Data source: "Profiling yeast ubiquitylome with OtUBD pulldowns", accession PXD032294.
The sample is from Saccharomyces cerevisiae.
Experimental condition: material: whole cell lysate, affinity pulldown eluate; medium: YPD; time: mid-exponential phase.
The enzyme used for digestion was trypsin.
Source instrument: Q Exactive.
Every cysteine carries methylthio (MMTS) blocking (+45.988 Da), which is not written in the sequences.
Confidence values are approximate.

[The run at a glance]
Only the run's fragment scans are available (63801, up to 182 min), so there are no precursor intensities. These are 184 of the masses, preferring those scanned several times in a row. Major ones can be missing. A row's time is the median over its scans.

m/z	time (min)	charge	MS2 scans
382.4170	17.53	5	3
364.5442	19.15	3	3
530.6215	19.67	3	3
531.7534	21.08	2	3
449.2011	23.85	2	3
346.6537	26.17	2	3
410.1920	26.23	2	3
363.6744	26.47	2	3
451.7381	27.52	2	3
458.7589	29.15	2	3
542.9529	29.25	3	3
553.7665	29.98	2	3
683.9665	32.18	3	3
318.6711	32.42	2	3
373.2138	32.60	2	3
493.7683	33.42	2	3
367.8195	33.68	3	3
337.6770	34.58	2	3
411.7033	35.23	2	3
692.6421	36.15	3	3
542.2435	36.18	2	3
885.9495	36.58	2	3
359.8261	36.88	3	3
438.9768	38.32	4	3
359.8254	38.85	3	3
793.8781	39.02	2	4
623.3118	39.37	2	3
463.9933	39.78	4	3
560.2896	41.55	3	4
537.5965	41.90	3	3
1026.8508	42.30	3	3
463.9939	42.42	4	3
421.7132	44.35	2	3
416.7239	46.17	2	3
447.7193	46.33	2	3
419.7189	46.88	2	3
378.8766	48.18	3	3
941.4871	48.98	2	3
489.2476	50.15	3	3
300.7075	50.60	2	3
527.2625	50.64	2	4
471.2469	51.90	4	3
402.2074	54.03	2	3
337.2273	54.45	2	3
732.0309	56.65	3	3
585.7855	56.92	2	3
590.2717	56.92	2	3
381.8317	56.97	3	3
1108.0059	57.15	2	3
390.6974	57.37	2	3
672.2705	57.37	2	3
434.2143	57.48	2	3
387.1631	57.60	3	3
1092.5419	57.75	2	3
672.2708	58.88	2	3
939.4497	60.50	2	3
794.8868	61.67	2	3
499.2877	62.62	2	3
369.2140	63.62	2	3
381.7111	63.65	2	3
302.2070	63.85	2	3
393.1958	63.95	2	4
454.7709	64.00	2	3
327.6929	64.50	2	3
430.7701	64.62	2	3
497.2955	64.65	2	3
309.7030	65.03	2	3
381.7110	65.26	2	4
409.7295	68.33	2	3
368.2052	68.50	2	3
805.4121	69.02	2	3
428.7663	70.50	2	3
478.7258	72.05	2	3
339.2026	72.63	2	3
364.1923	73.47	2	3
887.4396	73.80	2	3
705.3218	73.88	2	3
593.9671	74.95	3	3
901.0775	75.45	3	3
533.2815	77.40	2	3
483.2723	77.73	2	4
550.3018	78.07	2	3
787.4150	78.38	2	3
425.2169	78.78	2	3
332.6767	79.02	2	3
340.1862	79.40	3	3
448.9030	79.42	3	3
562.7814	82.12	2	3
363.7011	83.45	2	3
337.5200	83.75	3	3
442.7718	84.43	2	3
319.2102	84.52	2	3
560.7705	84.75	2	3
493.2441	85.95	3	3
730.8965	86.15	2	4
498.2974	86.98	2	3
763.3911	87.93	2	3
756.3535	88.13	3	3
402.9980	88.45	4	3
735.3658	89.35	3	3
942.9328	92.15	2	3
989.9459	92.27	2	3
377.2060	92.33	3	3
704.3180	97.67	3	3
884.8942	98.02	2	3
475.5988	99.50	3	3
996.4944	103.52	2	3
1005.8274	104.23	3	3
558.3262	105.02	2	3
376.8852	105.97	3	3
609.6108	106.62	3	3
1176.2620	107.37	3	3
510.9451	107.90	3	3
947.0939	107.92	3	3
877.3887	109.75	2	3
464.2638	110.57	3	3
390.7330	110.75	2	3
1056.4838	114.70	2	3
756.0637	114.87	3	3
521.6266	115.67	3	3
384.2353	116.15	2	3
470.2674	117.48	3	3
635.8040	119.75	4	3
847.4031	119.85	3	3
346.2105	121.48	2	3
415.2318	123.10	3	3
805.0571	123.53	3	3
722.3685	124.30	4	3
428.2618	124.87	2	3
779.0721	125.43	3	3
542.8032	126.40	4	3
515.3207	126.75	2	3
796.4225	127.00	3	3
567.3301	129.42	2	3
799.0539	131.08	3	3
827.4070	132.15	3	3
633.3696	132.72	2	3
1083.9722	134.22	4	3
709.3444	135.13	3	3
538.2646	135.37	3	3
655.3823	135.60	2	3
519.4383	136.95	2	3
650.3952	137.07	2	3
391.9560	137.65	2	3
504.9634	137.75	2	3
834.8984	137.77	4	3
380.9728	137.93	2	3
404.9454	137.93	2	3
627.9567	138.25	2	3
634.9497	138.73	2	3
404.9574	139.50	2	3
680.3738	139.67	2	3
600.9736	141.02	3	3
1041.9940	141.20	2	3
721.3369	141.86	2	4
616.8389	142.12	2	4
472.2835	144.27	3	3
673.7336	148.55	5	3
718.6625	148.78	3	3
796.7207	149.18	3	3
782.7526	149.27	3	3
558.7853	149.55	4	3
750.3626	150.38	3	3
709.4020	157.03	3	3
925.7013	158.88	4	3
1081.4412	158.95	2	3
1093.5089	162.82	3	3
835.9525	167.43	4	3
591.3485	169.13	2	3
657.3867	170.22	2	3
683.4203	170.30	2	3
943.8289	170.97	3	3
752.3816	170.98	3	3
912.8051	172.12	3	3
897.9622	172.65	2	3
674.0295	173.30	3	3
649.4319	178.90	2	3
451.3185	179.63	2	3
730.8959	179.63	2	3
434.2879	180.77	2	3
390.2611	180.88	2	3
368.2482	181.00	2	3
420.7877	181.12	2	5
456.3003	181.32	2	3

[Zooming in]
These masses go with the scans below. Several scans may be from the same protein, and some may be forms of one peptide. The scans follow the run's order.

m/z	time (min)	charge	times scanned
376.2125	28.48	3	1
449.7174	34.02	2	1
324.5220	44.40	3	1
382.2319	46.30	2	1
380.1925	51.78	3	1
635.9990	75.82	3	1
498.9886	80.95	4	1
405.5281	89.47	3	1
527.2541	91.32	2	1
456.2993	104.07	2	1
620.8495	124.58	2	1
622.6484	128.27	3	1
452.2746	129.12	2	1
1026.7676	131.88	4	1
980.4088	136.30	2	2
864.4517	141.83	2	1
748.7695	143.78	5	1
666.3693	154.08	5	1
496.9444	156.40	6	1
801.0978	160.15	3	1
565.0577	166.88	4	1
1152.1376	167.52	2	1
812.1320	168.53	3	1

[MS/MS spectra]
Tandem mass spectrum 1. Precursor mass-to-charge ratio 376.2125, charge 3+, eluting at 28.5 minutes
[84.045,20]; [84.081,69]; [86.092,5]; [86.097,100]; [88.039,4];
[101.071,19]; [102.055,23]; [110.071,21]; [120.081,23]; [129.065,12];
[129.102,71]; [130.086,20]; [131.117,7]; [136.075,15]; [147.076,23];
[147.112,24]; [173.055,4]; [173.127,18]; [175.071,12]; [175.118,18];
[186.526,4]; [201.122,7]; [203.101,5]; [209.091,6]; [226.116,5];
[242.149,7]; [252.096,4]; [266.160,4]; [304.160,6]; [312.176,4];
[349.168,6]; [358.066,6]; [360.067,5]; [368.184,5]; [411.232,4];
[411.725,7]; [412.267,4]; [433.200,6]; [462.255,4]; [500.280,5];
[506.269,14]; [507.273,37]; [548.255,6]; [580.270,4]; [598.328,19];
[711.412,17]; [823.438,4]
Identified fragments: y1 147.112 | y3 412.267 | y5 598.328 | y6 711.412 | b2 175.071 | y1-H2O 129.102 | y1-NH3 130.086 | y7-H2O^2 411.232 | y7-NH3^2 411.725 | a2 147.076 | immonium E-H2O 84.045 | immonium K-NH3 84.081 | immonium L/I 86.097 | immonium Q 101.071 | immonium E 102.055 | immonium H 110.071
Best hit: SSIQLGEHKK
Probability correct: 0.99
Protein: RHO1 GDP-GTP exchange protein 2 (ROM2, P51862)

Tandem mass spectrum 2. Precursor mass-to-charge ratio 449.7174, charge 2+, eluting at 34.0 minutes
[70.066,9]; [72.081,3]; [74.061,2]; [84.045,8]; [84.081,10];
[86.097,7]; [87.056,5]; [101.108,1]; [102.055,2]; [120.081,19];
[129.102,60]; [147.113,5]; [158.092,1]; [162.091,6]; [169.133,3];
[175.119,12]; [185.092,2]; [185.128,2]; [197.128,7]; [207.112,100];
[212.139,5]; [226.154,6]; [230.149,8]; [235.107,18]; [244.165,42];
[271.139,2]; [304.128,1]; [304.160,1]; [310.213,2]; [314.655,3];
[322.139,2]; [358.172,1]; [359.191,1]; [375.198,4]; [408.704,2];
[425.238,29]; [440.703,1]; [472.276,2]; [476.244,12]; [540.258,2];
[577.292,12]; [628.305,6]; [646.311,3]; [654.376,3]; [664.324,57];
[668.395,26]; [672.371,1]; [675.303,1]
Identified fragments: y1 175.119 | y2 304.160 | y3 375.198 | y4 476.244 | y5 577.292 | y6 664.324 | b2 235.107 | b3 322.139 | y1-NH3 158.092 | y3-NH3 358.172 | y6-H2O 646.311 | b3-H2O 304.128 | a2 207.112 | immonium T 74.061 | immonium E-H2O 84.045 | immonium E 102.055 | immonium F 120.081
Best hit: SFSTTAER
Probability correct: 0.99
Protein: Actin (ACT1, P60010)

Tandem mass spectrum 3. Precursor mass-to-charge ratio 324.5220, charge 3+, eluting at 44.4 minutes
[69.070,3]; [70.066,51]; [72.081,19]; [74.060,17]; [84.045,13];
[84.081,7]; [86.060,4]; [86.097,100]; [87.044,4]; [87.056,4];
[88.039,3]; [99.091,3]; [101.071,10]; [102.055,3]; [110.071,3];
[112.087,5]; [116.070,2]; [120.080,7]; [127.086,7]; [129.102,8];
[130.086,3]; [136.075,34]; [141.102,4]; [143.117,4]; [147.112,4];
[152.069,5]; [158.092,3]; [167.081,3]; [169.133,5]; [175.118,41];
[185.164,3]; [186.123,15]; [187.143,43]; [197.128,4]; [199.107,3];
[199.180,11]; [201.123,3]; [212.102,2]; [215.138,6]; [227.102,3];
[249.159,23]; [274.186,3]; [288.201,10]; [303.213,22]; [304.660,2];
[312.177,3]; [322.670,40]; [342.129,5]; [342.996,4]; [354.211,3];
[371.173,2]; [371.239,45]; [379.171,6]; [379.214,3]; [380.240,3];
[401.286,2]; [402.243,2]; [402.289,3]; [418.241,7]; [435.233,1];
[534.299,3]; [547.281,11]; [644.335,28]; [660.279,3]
Identified fragments: y1 175.118 | y2 303.213 | y3 418.241 | y4 547.281 | y5 644.335 | y5^2 322.670 | y6^2 379.214 | b2 215.138 | y1-NH3 158.092 | b2-H2O 197.128 | a1 74.060 | a2 187.143 | internal-PE-CO 199.107 | internal-PE 227.102 | internal-PED 342.129 | immonium P 70.066 | immonium E-H2O 84.045 | immonium K-NH3 84.081 | immonium L/I 86.097 | immonium D 88.039 | immonium E 102.055 | immonium R-NH3 112.087
Best hit: TLIPEDKR
Probability correct: 0.99
Protein: Large ribosomal subunit protein uL15 (RPL28, P02406)

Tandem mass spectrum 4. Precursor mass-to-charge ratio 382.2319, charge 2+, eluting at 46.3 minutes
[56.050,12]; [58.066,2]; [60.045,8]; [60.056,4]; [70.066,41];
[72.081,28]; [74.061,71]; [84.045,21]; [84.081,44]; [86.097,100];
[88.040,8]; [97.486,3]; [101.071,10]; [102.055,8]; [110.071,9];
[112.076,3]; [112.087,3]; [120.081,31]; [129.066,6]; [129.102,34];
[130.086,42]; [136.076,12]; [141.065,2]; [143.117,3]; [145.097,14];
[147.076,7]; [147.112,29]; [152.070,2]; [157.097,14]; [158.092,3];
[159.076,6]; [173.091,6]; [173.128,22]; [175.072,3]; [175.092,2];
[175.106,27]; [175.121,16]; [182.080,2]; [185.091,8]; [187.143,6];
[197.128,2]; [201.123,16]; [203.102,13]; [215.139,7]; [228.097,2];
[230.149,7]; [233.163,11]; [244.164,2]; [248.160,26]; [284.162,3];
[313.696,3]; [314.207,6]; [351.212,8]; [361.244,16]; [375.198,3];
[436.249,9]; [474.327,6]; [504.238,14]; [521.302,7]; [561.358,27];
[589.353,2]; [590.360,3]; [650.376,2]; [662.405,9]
Identified fragments: y1 147.112 | y2 248.160 | y3 361.244 | y4 474.327 | y5 561.358 | y6 662.405 | b2 203.102 | y1-H2O 129.102 | y1-NH3 130.086 | y2-H2O 230.149 | b2-H2O 185.091 | a1 74.061 | a2 175.106 | internal-SL-CO 173.128 | internal-LT-CO 187.143 | internal-LT-H2O 197.128 | internal-SL 201.123 | internal-LT 215.139 | internal-SLL 314.207 | immonium S 60.045 | immonium K-NH3 84.081 | immonium L/I 86.097
Best hit: TTSLLTK
Probability correct: 0.99
Protein: Nucleolar pre-ribosomal-associated protein 1 (URB1, P34241)

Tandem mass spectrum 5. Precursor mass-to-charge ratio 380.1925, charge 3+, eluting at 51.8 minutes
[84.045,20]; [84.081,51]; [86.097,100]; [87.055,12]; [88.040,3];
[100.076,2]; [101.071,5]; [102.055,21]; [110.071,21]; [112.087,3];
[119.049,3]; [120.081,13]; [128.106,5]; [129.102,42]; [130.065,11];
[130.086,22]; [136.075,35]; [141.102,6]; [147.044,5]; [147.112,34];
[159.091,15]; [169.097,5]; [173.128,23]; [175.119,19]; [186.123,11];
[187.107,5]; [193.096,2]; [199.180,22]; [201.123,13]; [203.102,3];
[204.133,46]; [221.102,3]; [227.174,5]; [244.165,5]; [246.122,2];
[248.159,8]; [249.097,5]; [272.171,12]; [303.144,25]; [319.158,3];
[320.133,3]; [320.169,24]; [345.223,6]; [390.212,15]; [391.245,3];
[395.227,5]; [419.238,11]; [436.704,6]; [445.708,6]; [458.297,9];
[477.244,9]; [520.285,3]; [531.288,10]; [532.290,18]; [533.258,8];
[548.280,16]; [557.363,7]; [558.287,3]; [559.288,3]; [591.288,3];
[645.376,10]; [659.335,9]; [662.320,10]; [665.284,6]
Identified fragments: y1 147.112 | y2 204.133 | y3 390.212 | y4 477.244 | y5 591.288 | b2 320.169 | b3 419.238 | b4 548.280 | b5 662.320 | y1-H2O 129.102 | y1-NH3 130.086 | y2-H2O 186.123 | y2-NH3 187.107 | b2-NH3 303.144 | a3 391.245 | a4 520.285 | immonium E-H2O 84.045 | immonium K-NH3 84.081 | immonium N 87.055 | immonium E 102.055 | immonium R-NH3 112.087 | immonium Y 136.075 | immonium W 159.091
Best hit: YRVENSWGK
Probability correct: 0.99
Protein: Cysteine proteinase 1, mitochondrial (LAP3, Q01532)

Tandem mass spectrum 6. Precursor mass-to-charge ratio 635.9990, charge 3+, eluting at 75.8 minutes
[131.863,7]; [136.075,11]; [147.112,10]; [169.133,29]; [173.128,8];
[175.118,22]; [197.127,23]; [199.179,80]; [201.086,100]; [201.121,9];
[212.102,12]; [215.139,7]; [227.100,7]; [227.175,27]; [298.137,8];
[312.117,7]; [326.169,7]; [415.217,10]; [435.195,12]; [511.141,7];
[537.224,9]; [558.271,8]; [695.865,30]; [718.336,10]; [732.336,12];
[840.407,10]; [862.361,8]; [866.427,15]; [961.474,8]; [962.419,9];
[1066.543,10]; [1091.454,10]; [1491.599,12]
Identified fragments: y1 147.112 | y7 866.427 | y9 1066.543 | y12^2 695.865 | y15^2 840.407 | b2 227.175 | a2 199.179
Best hit: IISSDPNITVHHMSNLK
Probability correct: 0.90
Protein: Chitobiosyldiphosphodolichol beta-mannosyltransferase (ALG1, P16661)

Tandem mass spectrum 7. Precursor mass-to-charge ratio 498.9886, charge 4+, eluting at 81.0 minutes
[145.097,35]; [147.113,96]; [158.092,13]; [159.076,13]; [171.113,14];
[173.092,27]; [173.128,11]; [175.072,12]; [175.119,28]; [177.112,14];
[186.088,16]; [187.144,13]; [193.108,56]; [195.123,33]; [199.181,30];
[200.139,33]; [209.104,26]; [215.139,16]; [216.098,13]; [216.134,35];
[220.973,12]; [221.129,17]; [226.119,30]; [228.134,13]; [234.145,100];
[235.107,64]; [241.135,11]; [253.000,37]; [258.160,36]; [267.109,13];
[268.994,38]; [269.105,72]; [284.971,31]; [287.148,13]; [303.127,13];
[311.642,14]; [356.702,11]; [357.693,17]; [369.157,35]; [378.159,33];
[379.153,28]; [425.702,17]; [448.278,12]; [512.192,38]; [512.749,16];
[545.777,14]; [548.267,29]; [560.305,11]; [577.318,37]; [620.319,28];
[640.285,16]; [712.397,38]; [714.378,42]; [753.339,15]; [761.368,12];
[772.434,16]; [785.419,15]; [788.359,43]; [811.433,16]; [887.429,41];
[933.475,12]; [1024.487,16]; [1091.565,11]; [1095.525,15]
Identified fragments: y1 147.113 | y2 234.145 | y4 448.278 | y5 577.318 | y6 714.378 | y6^2 357.693 | y7 785.419 | y10^2 545.777 | b2 269.105 | b4 512.192 | b5 640.285 | b6^2 378.159 | y2-H2O 216.134 | b3-H2O 379.153 | b5-H2O^2 311.642 | b6-H2O^2 369.157
Best hit: HMQDKDFSAFAHETISK picked at isotope +1
Probability correct: 0.99
Protein: Nucleolar pre-ribosomal-associated protein 1 (URB1, P34241)

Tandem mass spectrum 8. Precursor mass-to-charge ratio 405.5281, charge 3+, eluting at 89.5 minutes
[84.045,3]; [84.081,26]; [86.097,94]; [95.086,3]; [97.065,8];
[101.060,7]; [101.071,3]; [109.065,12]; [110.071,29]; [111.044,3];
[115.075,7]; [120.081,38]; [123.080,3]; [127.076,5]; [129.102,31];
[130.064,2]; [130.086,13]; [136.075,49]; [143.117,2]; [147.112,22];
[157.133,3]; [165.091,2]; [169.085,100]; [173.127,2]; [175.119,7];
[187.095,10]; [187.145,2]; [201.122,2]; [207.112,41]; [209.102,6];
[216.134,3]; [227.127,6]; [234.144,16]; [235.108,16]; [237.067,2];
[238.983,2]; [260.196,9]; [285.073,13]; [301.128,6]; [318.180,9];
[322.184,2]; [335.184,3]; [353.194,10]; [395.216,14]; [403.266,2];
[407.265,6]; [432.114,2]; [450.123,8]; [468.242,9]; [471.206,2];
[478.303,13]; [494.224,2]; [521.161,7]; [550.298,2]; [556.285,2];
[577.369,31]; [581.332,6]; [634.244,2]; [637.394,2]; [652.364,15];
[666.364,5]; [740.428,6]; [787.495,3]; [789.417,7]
Identified fragments: y1 147.112 | y2 234.144 | y4 468.242 | y5 581.332 | y6 652.364 | y7 789.417 | y7^2 395.216 | b5 634.244 | y1-H2O 129.102 | y1-NH3 130.086 | y2-H2O 216.134 | y2-NH3^2 109.065 | internal-IS-CO 173.127 | internal-IS 201.122 | internal-SF-CO 207.112 | internal-HA 209.102 | internal-SF 235.108 | internal-YH 301.128 | internal-HAI 322.184 | internal-CYH 450.123 | internal-CYHA 521.161 | immonium K-NH3 84.081 | immonium L/I 86.097 | immonium H 110.071 | immonium F 120.081 | immonium Y 136.075
Best hit: ICYHAISFSK
Probability correct: 0.99
Protein: Chitobiosyldiphosphodolichol beta-mannosyltransferase (ALG1, P16661)

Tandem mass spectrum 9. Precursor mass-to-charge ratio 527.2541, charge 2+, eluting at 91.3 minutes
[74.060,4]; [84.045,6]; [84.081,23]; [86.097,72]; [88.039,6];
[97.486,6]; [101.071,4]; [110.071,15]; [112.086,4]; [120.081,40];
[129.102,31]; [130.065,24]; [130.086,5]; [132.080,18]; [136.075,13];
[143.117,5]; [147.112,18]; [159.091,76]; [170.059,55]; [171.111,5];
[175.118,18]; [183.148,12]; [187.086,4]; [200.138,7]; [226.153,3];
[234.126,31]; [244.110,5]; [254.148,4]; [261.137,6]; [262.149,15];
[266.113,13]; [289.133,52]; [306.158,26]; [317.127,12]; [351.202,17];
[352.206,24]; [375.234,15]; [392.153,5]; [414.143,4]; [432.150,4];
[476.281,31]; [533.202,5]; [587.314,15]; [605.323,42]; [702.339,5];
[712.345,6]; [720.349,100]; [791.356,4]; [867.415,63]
Identified fragments: y1 175.118 | y2 262.149 | y3 375.234 | y4 476.281 | y5 605.323 | y6 720.349 | y7 867.415 | y5-H2O 587.314 | y6-H2O 702.339 | a2 306.158 | immonium T 74.060 | immonium E-H2O 84.045 | immonium L/I 86.097 | immonium D 88.039 | immonium R-NH3 112.086 | immonium F 120.081 | immonium W 159.091
Best hit: WFDETISR
Probability correct: 0.99
Protein: Nucleolar pre-ribosomal-associated protein 1 (URB1, P34241)

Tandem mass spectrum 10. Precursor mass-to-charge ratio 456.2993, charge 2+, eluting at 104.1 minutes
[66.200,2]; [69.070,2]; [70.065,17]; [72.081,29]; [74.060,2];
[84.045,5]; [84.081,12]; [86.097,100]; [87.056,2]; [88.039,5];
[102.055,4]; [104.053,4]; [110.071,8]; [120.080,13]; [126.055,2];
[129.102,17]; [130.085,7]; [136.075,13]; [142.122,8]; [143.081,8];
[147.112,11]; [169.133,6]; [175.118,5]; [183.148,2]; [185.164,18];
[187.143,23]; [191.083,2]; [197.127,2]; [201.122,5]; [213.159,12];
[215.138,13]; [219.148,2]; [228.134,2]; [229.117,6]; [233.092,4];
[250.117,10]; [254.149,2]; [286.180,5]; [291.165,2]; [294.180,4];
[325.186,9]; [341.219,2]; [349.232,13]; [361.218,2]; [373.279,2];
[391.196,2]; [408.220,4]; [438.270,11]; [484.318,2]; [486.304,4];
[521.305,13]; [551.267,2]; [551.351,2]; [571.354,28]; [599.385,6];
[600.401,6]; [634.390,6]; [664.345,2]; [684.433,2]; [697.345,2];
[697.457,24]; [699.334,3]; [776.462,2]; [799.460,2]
Identified fragments: y1 147.112 | y3 373.279 | y5 600.401 | y6 697.457 | y6^2 349.232 | b2 215.138 | y1-H2O 129.102 | y1-NH3 130.085 | b2-H2O 197.127 | b3-H2O 294.180 | b5-H2O 521.305 | b6-H2O 634.390 | a2 187.143 | internal-VQ 228.134 | internal-PVQ 325.186 | internal-VQL 341.219 | internal-PVQL 438.270 | internal-PVQLL 551.351 | immonium P 70.065 | immonium V 72.081 | immonium T 74.060 | immonium Q-NH3 84.045 | immonium K-NH3 84.081 | immonium L/I 86.097
Best hit: ITPVQLLK
Probability correct: 0.95
Protein: Dilute domain-containing protein YPR089W (YPR089W, O13585)
Probably co-isolated: IDIPISVR, 2+, precursor 456.78. Ions: y1 175.118 | b2 229.117 | y3 361.218 | y5 571.354 | y6 684.433 | y7 799.460

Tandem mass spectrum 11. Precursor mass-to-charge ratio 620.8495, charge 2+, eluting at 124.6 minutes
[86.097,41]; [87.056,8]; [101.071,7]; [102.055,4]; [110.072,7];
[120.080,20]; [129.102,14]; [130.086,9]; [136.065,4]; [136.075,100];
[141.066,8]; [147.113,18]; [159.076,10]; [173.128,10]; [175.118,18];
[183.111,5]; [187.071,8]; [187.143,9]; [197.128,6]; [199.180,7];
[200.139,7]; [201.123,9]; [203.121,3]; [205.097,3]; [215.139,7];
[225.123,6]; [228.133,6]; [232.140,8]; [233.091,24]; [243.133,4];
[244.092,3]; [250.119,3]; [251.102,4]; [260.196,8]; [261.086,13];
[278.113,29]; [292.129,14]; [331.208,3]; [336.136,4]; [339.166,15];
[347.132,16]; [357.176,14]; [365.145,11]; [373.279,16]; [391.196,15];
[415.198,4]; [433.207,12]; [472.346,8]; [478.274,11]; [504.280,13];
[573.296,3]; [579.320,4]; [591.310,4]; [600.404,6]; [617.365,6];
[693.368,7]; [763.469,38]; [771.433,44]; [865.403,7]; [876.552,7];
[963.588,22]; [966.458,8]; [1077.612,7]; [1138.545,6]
Identified fragments: y1 147.113 | y2 260.196 | y3 373.279 | y4 472.346 | y5 600.404 | y6 763.469 | y7 876.552 | y8 963.588 | y9 1077.612 | b2 278.113 | b3 365.145 | y1-H2O 129.102 | y1-NH3 130.086 | b2-NH3 261.086 | b3-H2O 347.132 | a2 250.119 | internal-SI-CO 173.128 | internal-SI-H2O 183.111 | internal-QV-CO 200.139 | internal-SI 201.123 | internal-QV 228.133 | internal-YQ 292.129 | internal-YQV 391.196 | internal-IYQV 504.280 | immonium L/I 86.097 | immonium N 87.056 | immonium Q 101.071 | immonium Y 136.075
Best hit: YNSIYQVLIK
Probability correct: 0.99
Protein: Nucleolar pre-ribosomal-associated protein 1 (URB1, P34241)

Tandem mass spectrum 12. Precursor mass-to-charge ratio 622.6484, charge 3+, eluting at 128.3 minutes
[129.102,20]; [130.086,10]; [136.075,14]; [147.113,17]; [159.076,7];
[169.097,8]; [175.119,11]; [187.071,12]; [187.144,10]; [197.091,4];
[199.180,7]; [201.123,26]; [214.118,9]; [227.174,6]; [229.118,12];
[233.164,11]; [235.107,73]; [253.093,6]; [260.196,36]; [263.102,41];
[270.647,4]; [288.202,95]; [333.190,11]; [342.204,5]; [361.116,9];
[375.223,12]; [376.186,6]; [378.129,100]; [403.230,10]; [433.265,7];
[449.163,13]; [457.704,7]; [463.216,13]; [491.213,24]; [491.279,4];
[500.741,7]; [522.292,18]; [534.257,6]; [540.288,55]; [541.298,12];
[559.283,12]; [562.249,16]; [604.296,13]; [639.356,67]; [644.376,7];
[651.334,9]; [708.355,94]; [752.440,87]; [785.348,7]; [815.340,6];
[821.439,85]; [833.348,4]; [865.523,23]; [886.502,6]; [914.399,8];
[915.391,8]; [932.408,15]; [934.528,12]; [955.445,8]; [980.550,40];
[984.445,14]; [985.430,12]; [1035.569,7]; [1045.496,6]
Identified fragments: none
Best hit: not identified

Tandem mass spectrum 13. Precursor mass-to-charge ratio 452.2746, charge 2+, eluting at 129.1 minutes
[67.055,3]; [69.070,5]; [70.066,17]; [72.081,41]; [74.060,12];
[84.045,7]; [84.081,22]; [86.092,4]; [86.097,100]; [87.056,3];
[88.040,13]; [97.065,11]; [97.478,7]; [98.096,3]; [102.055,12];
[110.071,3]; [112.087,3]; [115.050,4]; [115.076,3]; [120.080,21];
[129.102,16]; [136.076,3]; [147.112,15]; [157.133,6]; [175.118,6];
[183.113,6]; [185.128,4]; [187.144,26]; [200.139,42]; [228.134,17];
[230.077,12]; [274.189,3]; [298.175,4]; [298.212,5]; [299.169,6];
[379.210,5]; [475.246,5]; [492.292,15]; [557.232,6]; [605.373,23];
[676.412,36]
Identified fragments: y1 175.118 | y3 379.210 | y4 492.292 | y5 605.373 | y6 676.412 | b2 228.134 | b3 299.169 | a1 87.056 | a2 200.139 | internal-LA-CO 157.133 | internal-LA 185.128 | internal-LAL 298.212 | immonium L/I 86.097 | immonium R-NH3 112.087 | immonium F 120.080
Best hit: NLALLFGR
Probability correct: 0.99
Protein: RHO1 GDP-GTP exchange protein 2 (ROM2, P51862)

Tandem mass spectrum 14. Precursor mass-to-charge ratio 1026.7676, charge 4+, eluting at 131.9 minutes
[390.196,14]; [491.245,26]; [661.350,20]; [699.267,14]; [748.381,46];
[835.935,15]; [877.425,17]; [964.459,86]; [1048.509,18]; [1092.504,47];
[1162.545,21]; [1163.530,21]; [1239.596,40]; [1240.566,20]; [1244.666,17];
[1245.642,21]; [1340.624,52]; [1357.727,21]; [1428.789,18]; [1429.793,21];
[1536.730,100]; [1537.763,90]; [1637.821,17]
Identified fragments: y4 390.196 | y5 491.245 | y7 661.350 | y8 748.381 | y9 877.425 | y10 964.459 | y11 1092.504 | y12 1239.596 | y13 1340.624 | y15 1536.730 | y16 1637.821
Best hit: VAPAENNIALHFHNLPTPVSNTQTPVTFQSESGLTGGEK picked at isotope +1
Probability correct: 0.75
Protein: Uncharacterized protein YOL036W (YOL036W, Q08206), if the peptide is right

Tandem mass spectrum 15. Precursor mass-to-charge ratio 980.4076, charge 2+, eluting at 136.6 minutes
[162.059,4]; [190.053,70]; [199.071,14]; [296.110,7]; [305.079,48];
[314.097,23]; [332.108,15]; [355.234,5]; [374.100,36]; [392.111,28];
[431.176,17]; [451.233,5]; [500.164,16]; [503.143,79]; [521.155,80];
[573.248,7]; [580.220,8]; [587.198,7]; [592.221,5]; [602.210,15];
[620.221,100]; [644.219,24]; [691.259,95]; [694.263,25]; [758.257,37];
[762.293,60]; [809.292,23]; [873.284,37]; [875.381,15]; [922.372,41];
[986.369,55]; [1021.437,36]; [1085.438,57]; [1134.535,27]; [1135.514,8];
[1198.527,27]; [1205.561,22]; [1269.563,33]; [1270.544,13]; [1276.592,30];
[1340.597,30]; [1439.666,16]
Identified fragments: y2 296.110 | y4 500.164 | y5 587.198 | y6 644.219 | y7 758.257 | y8 873.284 | y9 986.369 | y10 1085.438 | y11 1198.527 | y12 1269.563 | y13 1340.597 | y14 1439.666 | b1 190.053 | b2 305.079 | b3 392.111 | b4 521.155 | b5 620.221 | b6 691.259 | b7 762.293 | b8 875.381 | y6-CH4SO 580.220 | y7-CH4SO 694.263 | y8-CH4SO 809.292 | y9-CH4SO 922.372 | y10-CH4SO 1021.437 | y12-CH4SO 1205.561 | y13-CH4SO 1276.592 | b3-H2O 374.100 | b4-H2O 503.143 | b5-H2O 602.210 | a1 162.059 | internal-DSE-H2O 314.097 | internal-DSE 332.108 | internal-VAAL 355.234 | internal-DSEV 431.176
Best hit: (+42.01)-M(+15.99)DSEVAALVIDNGSGM(+15.99)CK
Probability correct: 0.99
Protein: Actin (ACT1, P60010)

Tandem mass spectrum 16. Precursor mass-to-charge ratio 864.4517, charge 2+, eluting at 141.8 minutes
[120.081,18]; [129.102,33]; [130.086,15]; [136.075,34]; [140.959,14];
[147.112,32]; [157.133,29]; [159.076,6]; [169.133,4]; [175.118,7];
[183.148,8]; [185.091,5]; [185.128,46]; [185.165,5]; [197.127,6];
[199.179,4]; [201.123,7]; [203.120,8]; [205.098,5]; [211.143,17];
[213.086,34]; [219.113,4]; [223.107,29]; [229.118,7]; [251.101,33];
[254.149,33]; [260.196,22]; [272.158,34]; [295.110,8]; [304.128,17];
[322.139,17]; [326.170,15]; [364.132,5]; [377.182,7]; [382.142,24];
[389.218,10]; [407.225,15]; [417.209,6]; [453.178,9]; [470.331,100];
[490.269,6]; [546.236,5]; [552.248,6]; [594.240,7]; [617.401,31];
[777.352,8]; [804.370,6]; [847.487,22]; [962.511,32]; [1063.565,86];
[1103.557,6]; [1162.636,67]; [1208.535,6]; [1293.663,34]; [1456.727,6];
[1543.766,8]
Identified fragments: y1 147.112 | y2 260.196 | y4 470.331 | y5 617.401 | y7 847.487 | y8 962.511 | y9 1063.565 | y10 1162.636 | y11 1293.663 | y12 1456.727 | y13 1543.766 | b2 185.128 | b3 272.158 | y1-H2O 129.102 | y1-NH3 130.086 | b3-H2O 254.149 | b4-H2O 417.209 | a2 157.133 | internal-AS 159.076 | internal-PI-CO 183.148 | internal-VT 201.123 | internal-PI 211.143 | internal-SY-CO 223.107 | internal-SY 251.101 | internal-YM 295.110 | internal-ASY-H2O 304.128 | internal-ASY 322.139 | internal-SYM-H2O 364.132 | internal-SYM 382.142 | internal-ASYM 453.178 | immonium F 120.081 | immonium Y 136.075
Best hit: IASYMVTDTEFPIIK
Probability correct: 0.99
Protein: Nucleolar pre-ribosomal-associated protein 1 (URB1, P34241)

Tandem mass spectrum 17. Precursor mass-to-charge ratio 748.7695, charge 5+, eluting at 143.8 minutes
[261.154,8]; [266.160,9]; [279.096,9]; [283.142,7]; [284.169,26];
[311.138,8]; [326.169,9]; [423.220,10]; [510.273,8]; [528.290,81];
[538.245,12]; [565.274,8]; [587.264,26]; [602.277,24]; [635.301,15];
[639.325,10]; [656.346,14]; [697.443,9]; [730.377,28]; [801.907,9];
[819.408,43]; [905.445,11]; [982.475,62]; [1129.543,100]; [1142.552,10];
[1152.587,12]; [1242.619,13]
Identified fragments: y2 284.169 | y4 528.290 | y5 656.346 | y6 819.408 | y7 982.475 | y8 1129.543 | y8^2 565.274 | y9 1242.619 | y2-H2O 266.160 | y5-NH3 639.325 | internal-YD 279.096 | internal-FY-CO 283.142 | internal-FY 311.138 | internal-PID 326.169
Best hit: NVATYKPIDENNKDLIYDTSNSLFYYQPFHK picked at isotope +2
Probability correct: 0.75
Other contenders: N(+0.98)VATYKPIDENNKDLIYDTSNSLFYYQPFHK picked at isotope +1 (confidence 0.10)
Protein: Dilute domain-containing protein YPR089W (YPR089W, O13585)

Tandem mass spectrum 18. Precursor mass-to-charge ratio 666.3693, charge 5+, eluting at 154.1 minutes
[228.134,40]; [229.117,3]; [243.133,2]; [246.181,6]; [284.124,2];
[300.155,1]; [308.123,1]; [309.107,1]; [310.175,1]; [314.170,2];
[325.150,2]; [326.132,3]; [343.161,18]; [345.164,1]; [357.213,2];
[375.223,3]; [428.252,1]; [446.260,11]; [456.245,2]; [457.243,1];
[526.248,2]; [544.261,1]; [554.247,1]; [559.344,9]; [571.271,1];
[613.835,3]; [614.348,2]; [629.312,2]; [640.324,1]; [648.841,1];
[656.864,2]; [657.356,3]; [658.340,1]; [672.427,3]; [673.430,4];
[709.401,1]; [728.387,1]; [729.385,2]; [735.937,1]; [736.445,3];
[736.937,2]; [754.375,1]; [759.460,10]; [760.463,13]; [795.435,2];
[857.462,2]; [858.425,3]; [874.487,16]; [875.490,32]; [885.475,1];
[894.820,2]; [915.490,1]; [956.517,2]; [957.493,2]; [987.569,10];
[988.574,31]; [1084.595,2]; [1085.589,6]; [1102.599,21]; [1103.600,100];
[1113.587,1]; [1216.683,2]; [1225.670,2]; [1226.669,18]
Identified fragments: none
Best hit: not identified
Seems to contain ions of: NLDLDSIIAEVK, 2+, precursor 665.37. Ions: b2 228.134 | y2 246.181 | b3 343.161 | y3 375.223 | y4 446.260 | b4 456.245 | y5 559.344 | b5 571.271 | y6 672.427 | y7 759.460 | y8 874.487 | y9 987.569 | y10 1102.599

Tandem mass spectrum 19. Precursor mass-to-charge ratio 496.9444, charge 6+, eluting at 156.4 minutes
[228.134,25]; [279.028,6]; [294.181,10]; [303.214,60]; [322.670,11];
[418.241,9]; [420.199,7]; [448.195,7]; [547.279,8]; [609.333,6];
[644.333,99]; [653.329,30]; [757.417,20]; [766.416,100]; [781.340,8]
Identified fragments: y2 303.214 | y3 418.241 | y4 547.279 | y5 644.333 | y5^2 322.670 | y6 757.417 | b4-NH3 448.195 | b6-NH3 781.340 | b10-H2O^2 609.333 | internal-LN 228.134
Best hit: QQAHFWKPVLNLDKLWTLIPEDKR picked at isotope +1
Probability correct: 0.60
Protein: Large ribosomal subunit protein uL15 (RPL28, P02406), if the peptide is right

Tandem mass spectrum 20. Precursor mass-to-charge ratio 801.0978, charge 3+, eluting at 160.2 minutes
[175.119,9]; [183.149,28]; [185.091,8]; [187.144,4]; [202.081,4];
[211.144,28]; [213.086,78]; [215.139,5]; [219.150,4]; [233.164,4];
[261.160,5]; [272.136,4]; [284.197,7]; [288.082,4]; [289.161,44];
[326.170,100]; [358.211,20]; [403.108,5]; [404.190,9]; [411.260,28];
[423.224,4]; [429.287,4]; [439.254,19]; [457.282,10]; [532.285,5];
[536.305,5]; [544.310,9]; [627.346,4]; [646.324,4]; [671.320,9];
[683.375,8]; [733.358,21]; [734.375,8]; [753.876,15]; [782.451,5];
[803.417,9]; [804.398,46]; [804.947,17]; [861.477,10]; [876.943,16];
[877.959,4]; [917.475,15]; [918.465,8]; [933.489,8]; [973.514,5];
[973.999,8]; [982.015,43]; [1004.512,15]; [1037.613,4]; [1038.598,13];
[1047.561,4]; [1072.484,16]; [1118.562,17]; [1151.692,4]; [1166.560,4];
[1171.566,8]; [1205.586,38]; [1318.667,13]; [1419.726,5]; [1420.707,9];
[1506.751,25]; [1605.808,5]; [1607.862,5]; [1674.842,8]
Identified fragments: y1 175.119 | y2 289.161 | y3 404.190 | y4 532.285 | y5 646.324 | y6 733.358 | y7 804.398 | y8 917.475 | y9 1004.512 | y10 1118.562 | y11 1205.586 | y12 1318.667 | y13 1419.726 | y14 1506.751 | y14^2 753.876 | y15 1605.808 | y15^2 803.417 | y16^2 876.943 | y17^2 933.489 | y18^2 982.015 | b2 211.144 | b3 326.170 | b4 439.254 | b5 536.305 | y2-NH3 272.136 | y18-NH3^2 973.514 | a2 183.149 | a4 411.260 | internal-PD-CO 185.091 | internal-TL-CO 187.144 | internal-SN 202.081 | internal-PD 213.086 | internal-TL 215.139 | internal-IF-CO 233.164 | internal-IF 261.160 | internal-PIF 358.211 | internal-PDLP 423.224 | internal-PIFV 457.282 | internal-PIFVS 544.310 | internal-PDLPIF 683.375
Best hit: IPDLPIFVSTLSNSLASNKDNR
Probability correct: 0.99
Protein: Nucleolar pre-ribosomal-associated protein 1 (URB1, P34241)

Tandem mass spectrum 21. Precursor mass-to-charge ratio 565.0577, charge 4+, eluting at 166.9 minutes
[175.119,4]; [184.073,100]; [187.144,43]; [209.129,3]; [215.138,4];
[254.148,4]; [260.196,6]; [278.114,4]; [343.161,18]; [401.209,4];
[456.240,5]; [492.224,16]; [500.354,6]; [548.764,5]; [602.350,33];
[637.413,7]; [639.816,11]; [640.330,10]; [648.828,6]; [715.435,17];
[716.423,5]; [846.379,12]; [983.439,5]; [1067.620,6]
Identified fragments: y2 260.196 | y3^2 187.144 | y5 602.350 | y6 715.435 | b8 846.379 | b9 983.439 | b9^2 492.224 | b10^2 548.764 | b12^2 648.828 | b12-H2O^2 639.816 | internal-IND 343.161
Best hit: ADSDKLSEHILSVFINDILK
Probability correct: 0.90
Protein: Nucleolar pre-ribosomal-associated protein 1 (URB1, P34241)

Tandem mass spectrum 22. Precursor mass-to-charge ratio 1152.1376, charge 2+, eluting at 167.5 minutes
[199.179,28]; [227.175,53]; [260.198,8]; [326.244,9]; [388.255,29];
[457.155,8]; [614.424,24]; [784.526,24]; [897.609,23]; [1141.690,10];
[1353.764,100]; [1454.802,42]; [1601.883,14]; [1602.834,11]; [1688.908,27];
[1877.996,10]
Identified fragments: y2 260.198 | y4 388.255 | y6 614.424 | y8 784.526 | y9 897.609 | y11 1141.690 | y13 1353.764 | y14 1454.802 | y15 1601.883 | y16 1688.908 | b2 227.175 | b3 326.244 | a2 199.179 | internal-PDED 457.155
Best hit: IIVTSTSFTPDEDIGILLGALK
Probability correct: 0.99
Protein: Chitobiosyldiphosphodolichol beta-mannosyltransferase (ALG1, P16661)

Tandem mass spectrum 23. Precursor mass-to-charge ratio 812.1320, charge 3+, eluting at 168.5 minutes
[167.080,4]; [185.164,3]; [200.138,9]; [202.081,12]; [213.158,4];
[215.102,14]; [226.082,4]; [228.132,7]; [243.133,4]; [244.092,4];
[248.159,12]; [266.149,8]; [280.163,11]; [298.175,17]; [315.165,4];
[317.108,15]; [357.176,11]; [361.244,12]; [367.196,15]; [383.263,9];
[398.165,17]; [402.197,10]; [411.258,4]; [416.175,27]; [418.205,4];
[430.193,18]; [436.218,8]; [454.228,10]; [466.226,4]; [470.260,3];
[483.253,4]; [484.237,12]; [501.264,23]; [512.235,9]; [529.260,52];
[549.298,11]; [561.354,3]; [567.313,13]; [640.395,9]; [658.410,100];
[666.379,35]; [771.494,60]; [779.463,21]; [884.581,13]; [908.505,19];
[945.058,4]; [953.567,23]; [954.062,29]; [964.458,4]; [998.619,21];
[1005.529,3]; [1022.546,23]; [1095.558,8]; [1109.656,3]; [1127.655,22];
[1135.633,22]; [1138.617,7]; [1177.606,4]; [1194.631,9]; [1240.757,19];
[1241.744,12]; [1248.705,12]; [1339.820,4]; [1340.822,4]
Identified fragments: y2 248.159 | y3 361.244 | y5 561.354 | y6 658.410 | y7 771.494 | y8 884.581 | y9 998.619 | y10 1127.655 | y11 1240.757 | y12 1339.820 | y18^2 953.567 | b2 215.102 | b4 416.175 | b5 529.260 | b11 1095.558 | b12 1194.631 | y6-H2O 640.395 | y10-H2O 1109.656 | y18-NH3^2 945.058 | b4-H2O 398.165 | b5-NH3 512.235 | b10-H2O 964.458 | b12-NH3 1177.606 | a5 501.264 | internal-LV-CO 185.164 | internal-NI-CO 200.138 | internal-SN 202.081 | internal-LV 213.158 | internal-EN-H2O 226.082 | internal-NI 228.132 | internal-IE 243.133 | internal-EN 244.092 | internal-PPA 266.149 | internal-LPS-H2O 280.163 | internal-LPS 298.175 | internal-SNI 315.165 | internal-DSN 317.108 | internal-IEN 357.176 | internal-PPAT 367.196 | internal-ILPS 411.258 | internal-DSNI 430.193 | internal-PPATS 454.228 | internal-IENI 470.260 | internal-PPATSL 567.313 | y18^2 M+1 954.062 | y12 M+1 1340.822
Best hit: VDSNIPPATSLVIENILPSLLTK
Probability correct: 0.99
Protein: Nucleolar pre-ribosomal-associated protein 1 (URB1, P34241)

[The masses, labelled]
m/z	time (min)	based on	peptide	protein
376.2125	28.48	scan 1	SSIQLGEHKK	ROM2
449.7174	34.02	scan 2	SFSTTAER	ACT1
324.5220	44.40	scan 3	TLIPEDKR	RPL28
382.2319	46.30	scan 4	TTSLLTK	URB1
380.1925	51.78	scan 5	YRVENSWGK	LAP3
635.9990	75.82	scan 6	IISSDPNITVHHMSNLK	ALG1
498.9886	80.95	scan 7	HMQDKDFSAFAHETISK picked at isotope +1	URB1
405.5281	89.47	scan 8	ICYHAISFSK	ALG1
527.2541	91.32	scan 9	WFDETISR	URB1
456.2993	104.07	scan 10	ITPVQLLK	YPR089W
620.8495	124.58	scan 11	YNSIYQVLIK	URB1
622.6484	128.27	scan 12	unlabelled	-
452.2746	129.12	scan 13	NLALLFGR	ROM2
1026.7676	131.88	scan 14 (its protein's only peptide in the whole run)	VAPAENNIALHFHNLPTPVSNTQTPVTFQSESGLTGGEK picked at isotope +1 (uncertain)	YOL036W, if the peptide is right (rests on one peptide)
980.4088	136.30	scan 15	(+42.01)-M(+15.99)DSEVAALVIDNGSGM(+15.99)CK	ACT1
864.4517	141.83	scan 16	IASYMVTDTEFPIIK	URB1
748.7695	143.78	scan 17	NVATYKPIDENNKDLIYDTSNSLFYYQPFHK picked at isotope +2 (uncertain)	YPR089W
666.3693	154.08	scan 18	unlabelled	-
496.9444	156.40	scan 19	QQAHFWKPVLNLDKLWTLIPEDKR picked at isotope +1 (uncertain)	RPL28, if the peptide is right
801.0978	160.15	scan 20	IPDLPIFVSTLSNSLASNKDNR	URB1
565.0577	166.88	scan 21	ADSDKLSEHILSVFINDILK	URB1
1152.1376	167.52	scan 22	IIVTSTSFTPDEDIGILLGALK	ALG1
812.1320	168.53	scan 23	VDSNIPPATSLVIENILPSLLTK	URB1

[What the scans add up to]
- Scans 1 and 13: 2 peptides of RHO1 GDP-GTP exchange protein 2 (ROM2, P51862). These scans cover residues 430-439 and 467-474 of its 1356 residues.
- Scans 2 and 15: 2 peptides of Actin (ACT1, P60010). These scans cover residues 1-18 and 199-206 of its 375 residues.
- Scans 4, 7, 9, 11, 16, 20, 21 and 23: 8 peptides of Nucleolar pre-ribosomal-associated protein 1 (URB1, P34241). These scans cover residues 82-88, 230-249, 410-432, 488-509, 652-659, 826-840, 1067-1083 and 1518-1527 of its 1764 residues.
- Scans 6, 8 and 22: 3 peptides of Chitobiosyldiphosphodolichol beta-mannosyltransferase (ALG1, P16661). These scans cover residues 55-64, 82-98 and 267-288 of its 449 residues.
- Scans 10 and 17: 2 peptides of Dilute domain-containing protein YPR089W (YPR089W, O13585). These scans cover residues 642-672 and 710-717 of its 888 residues.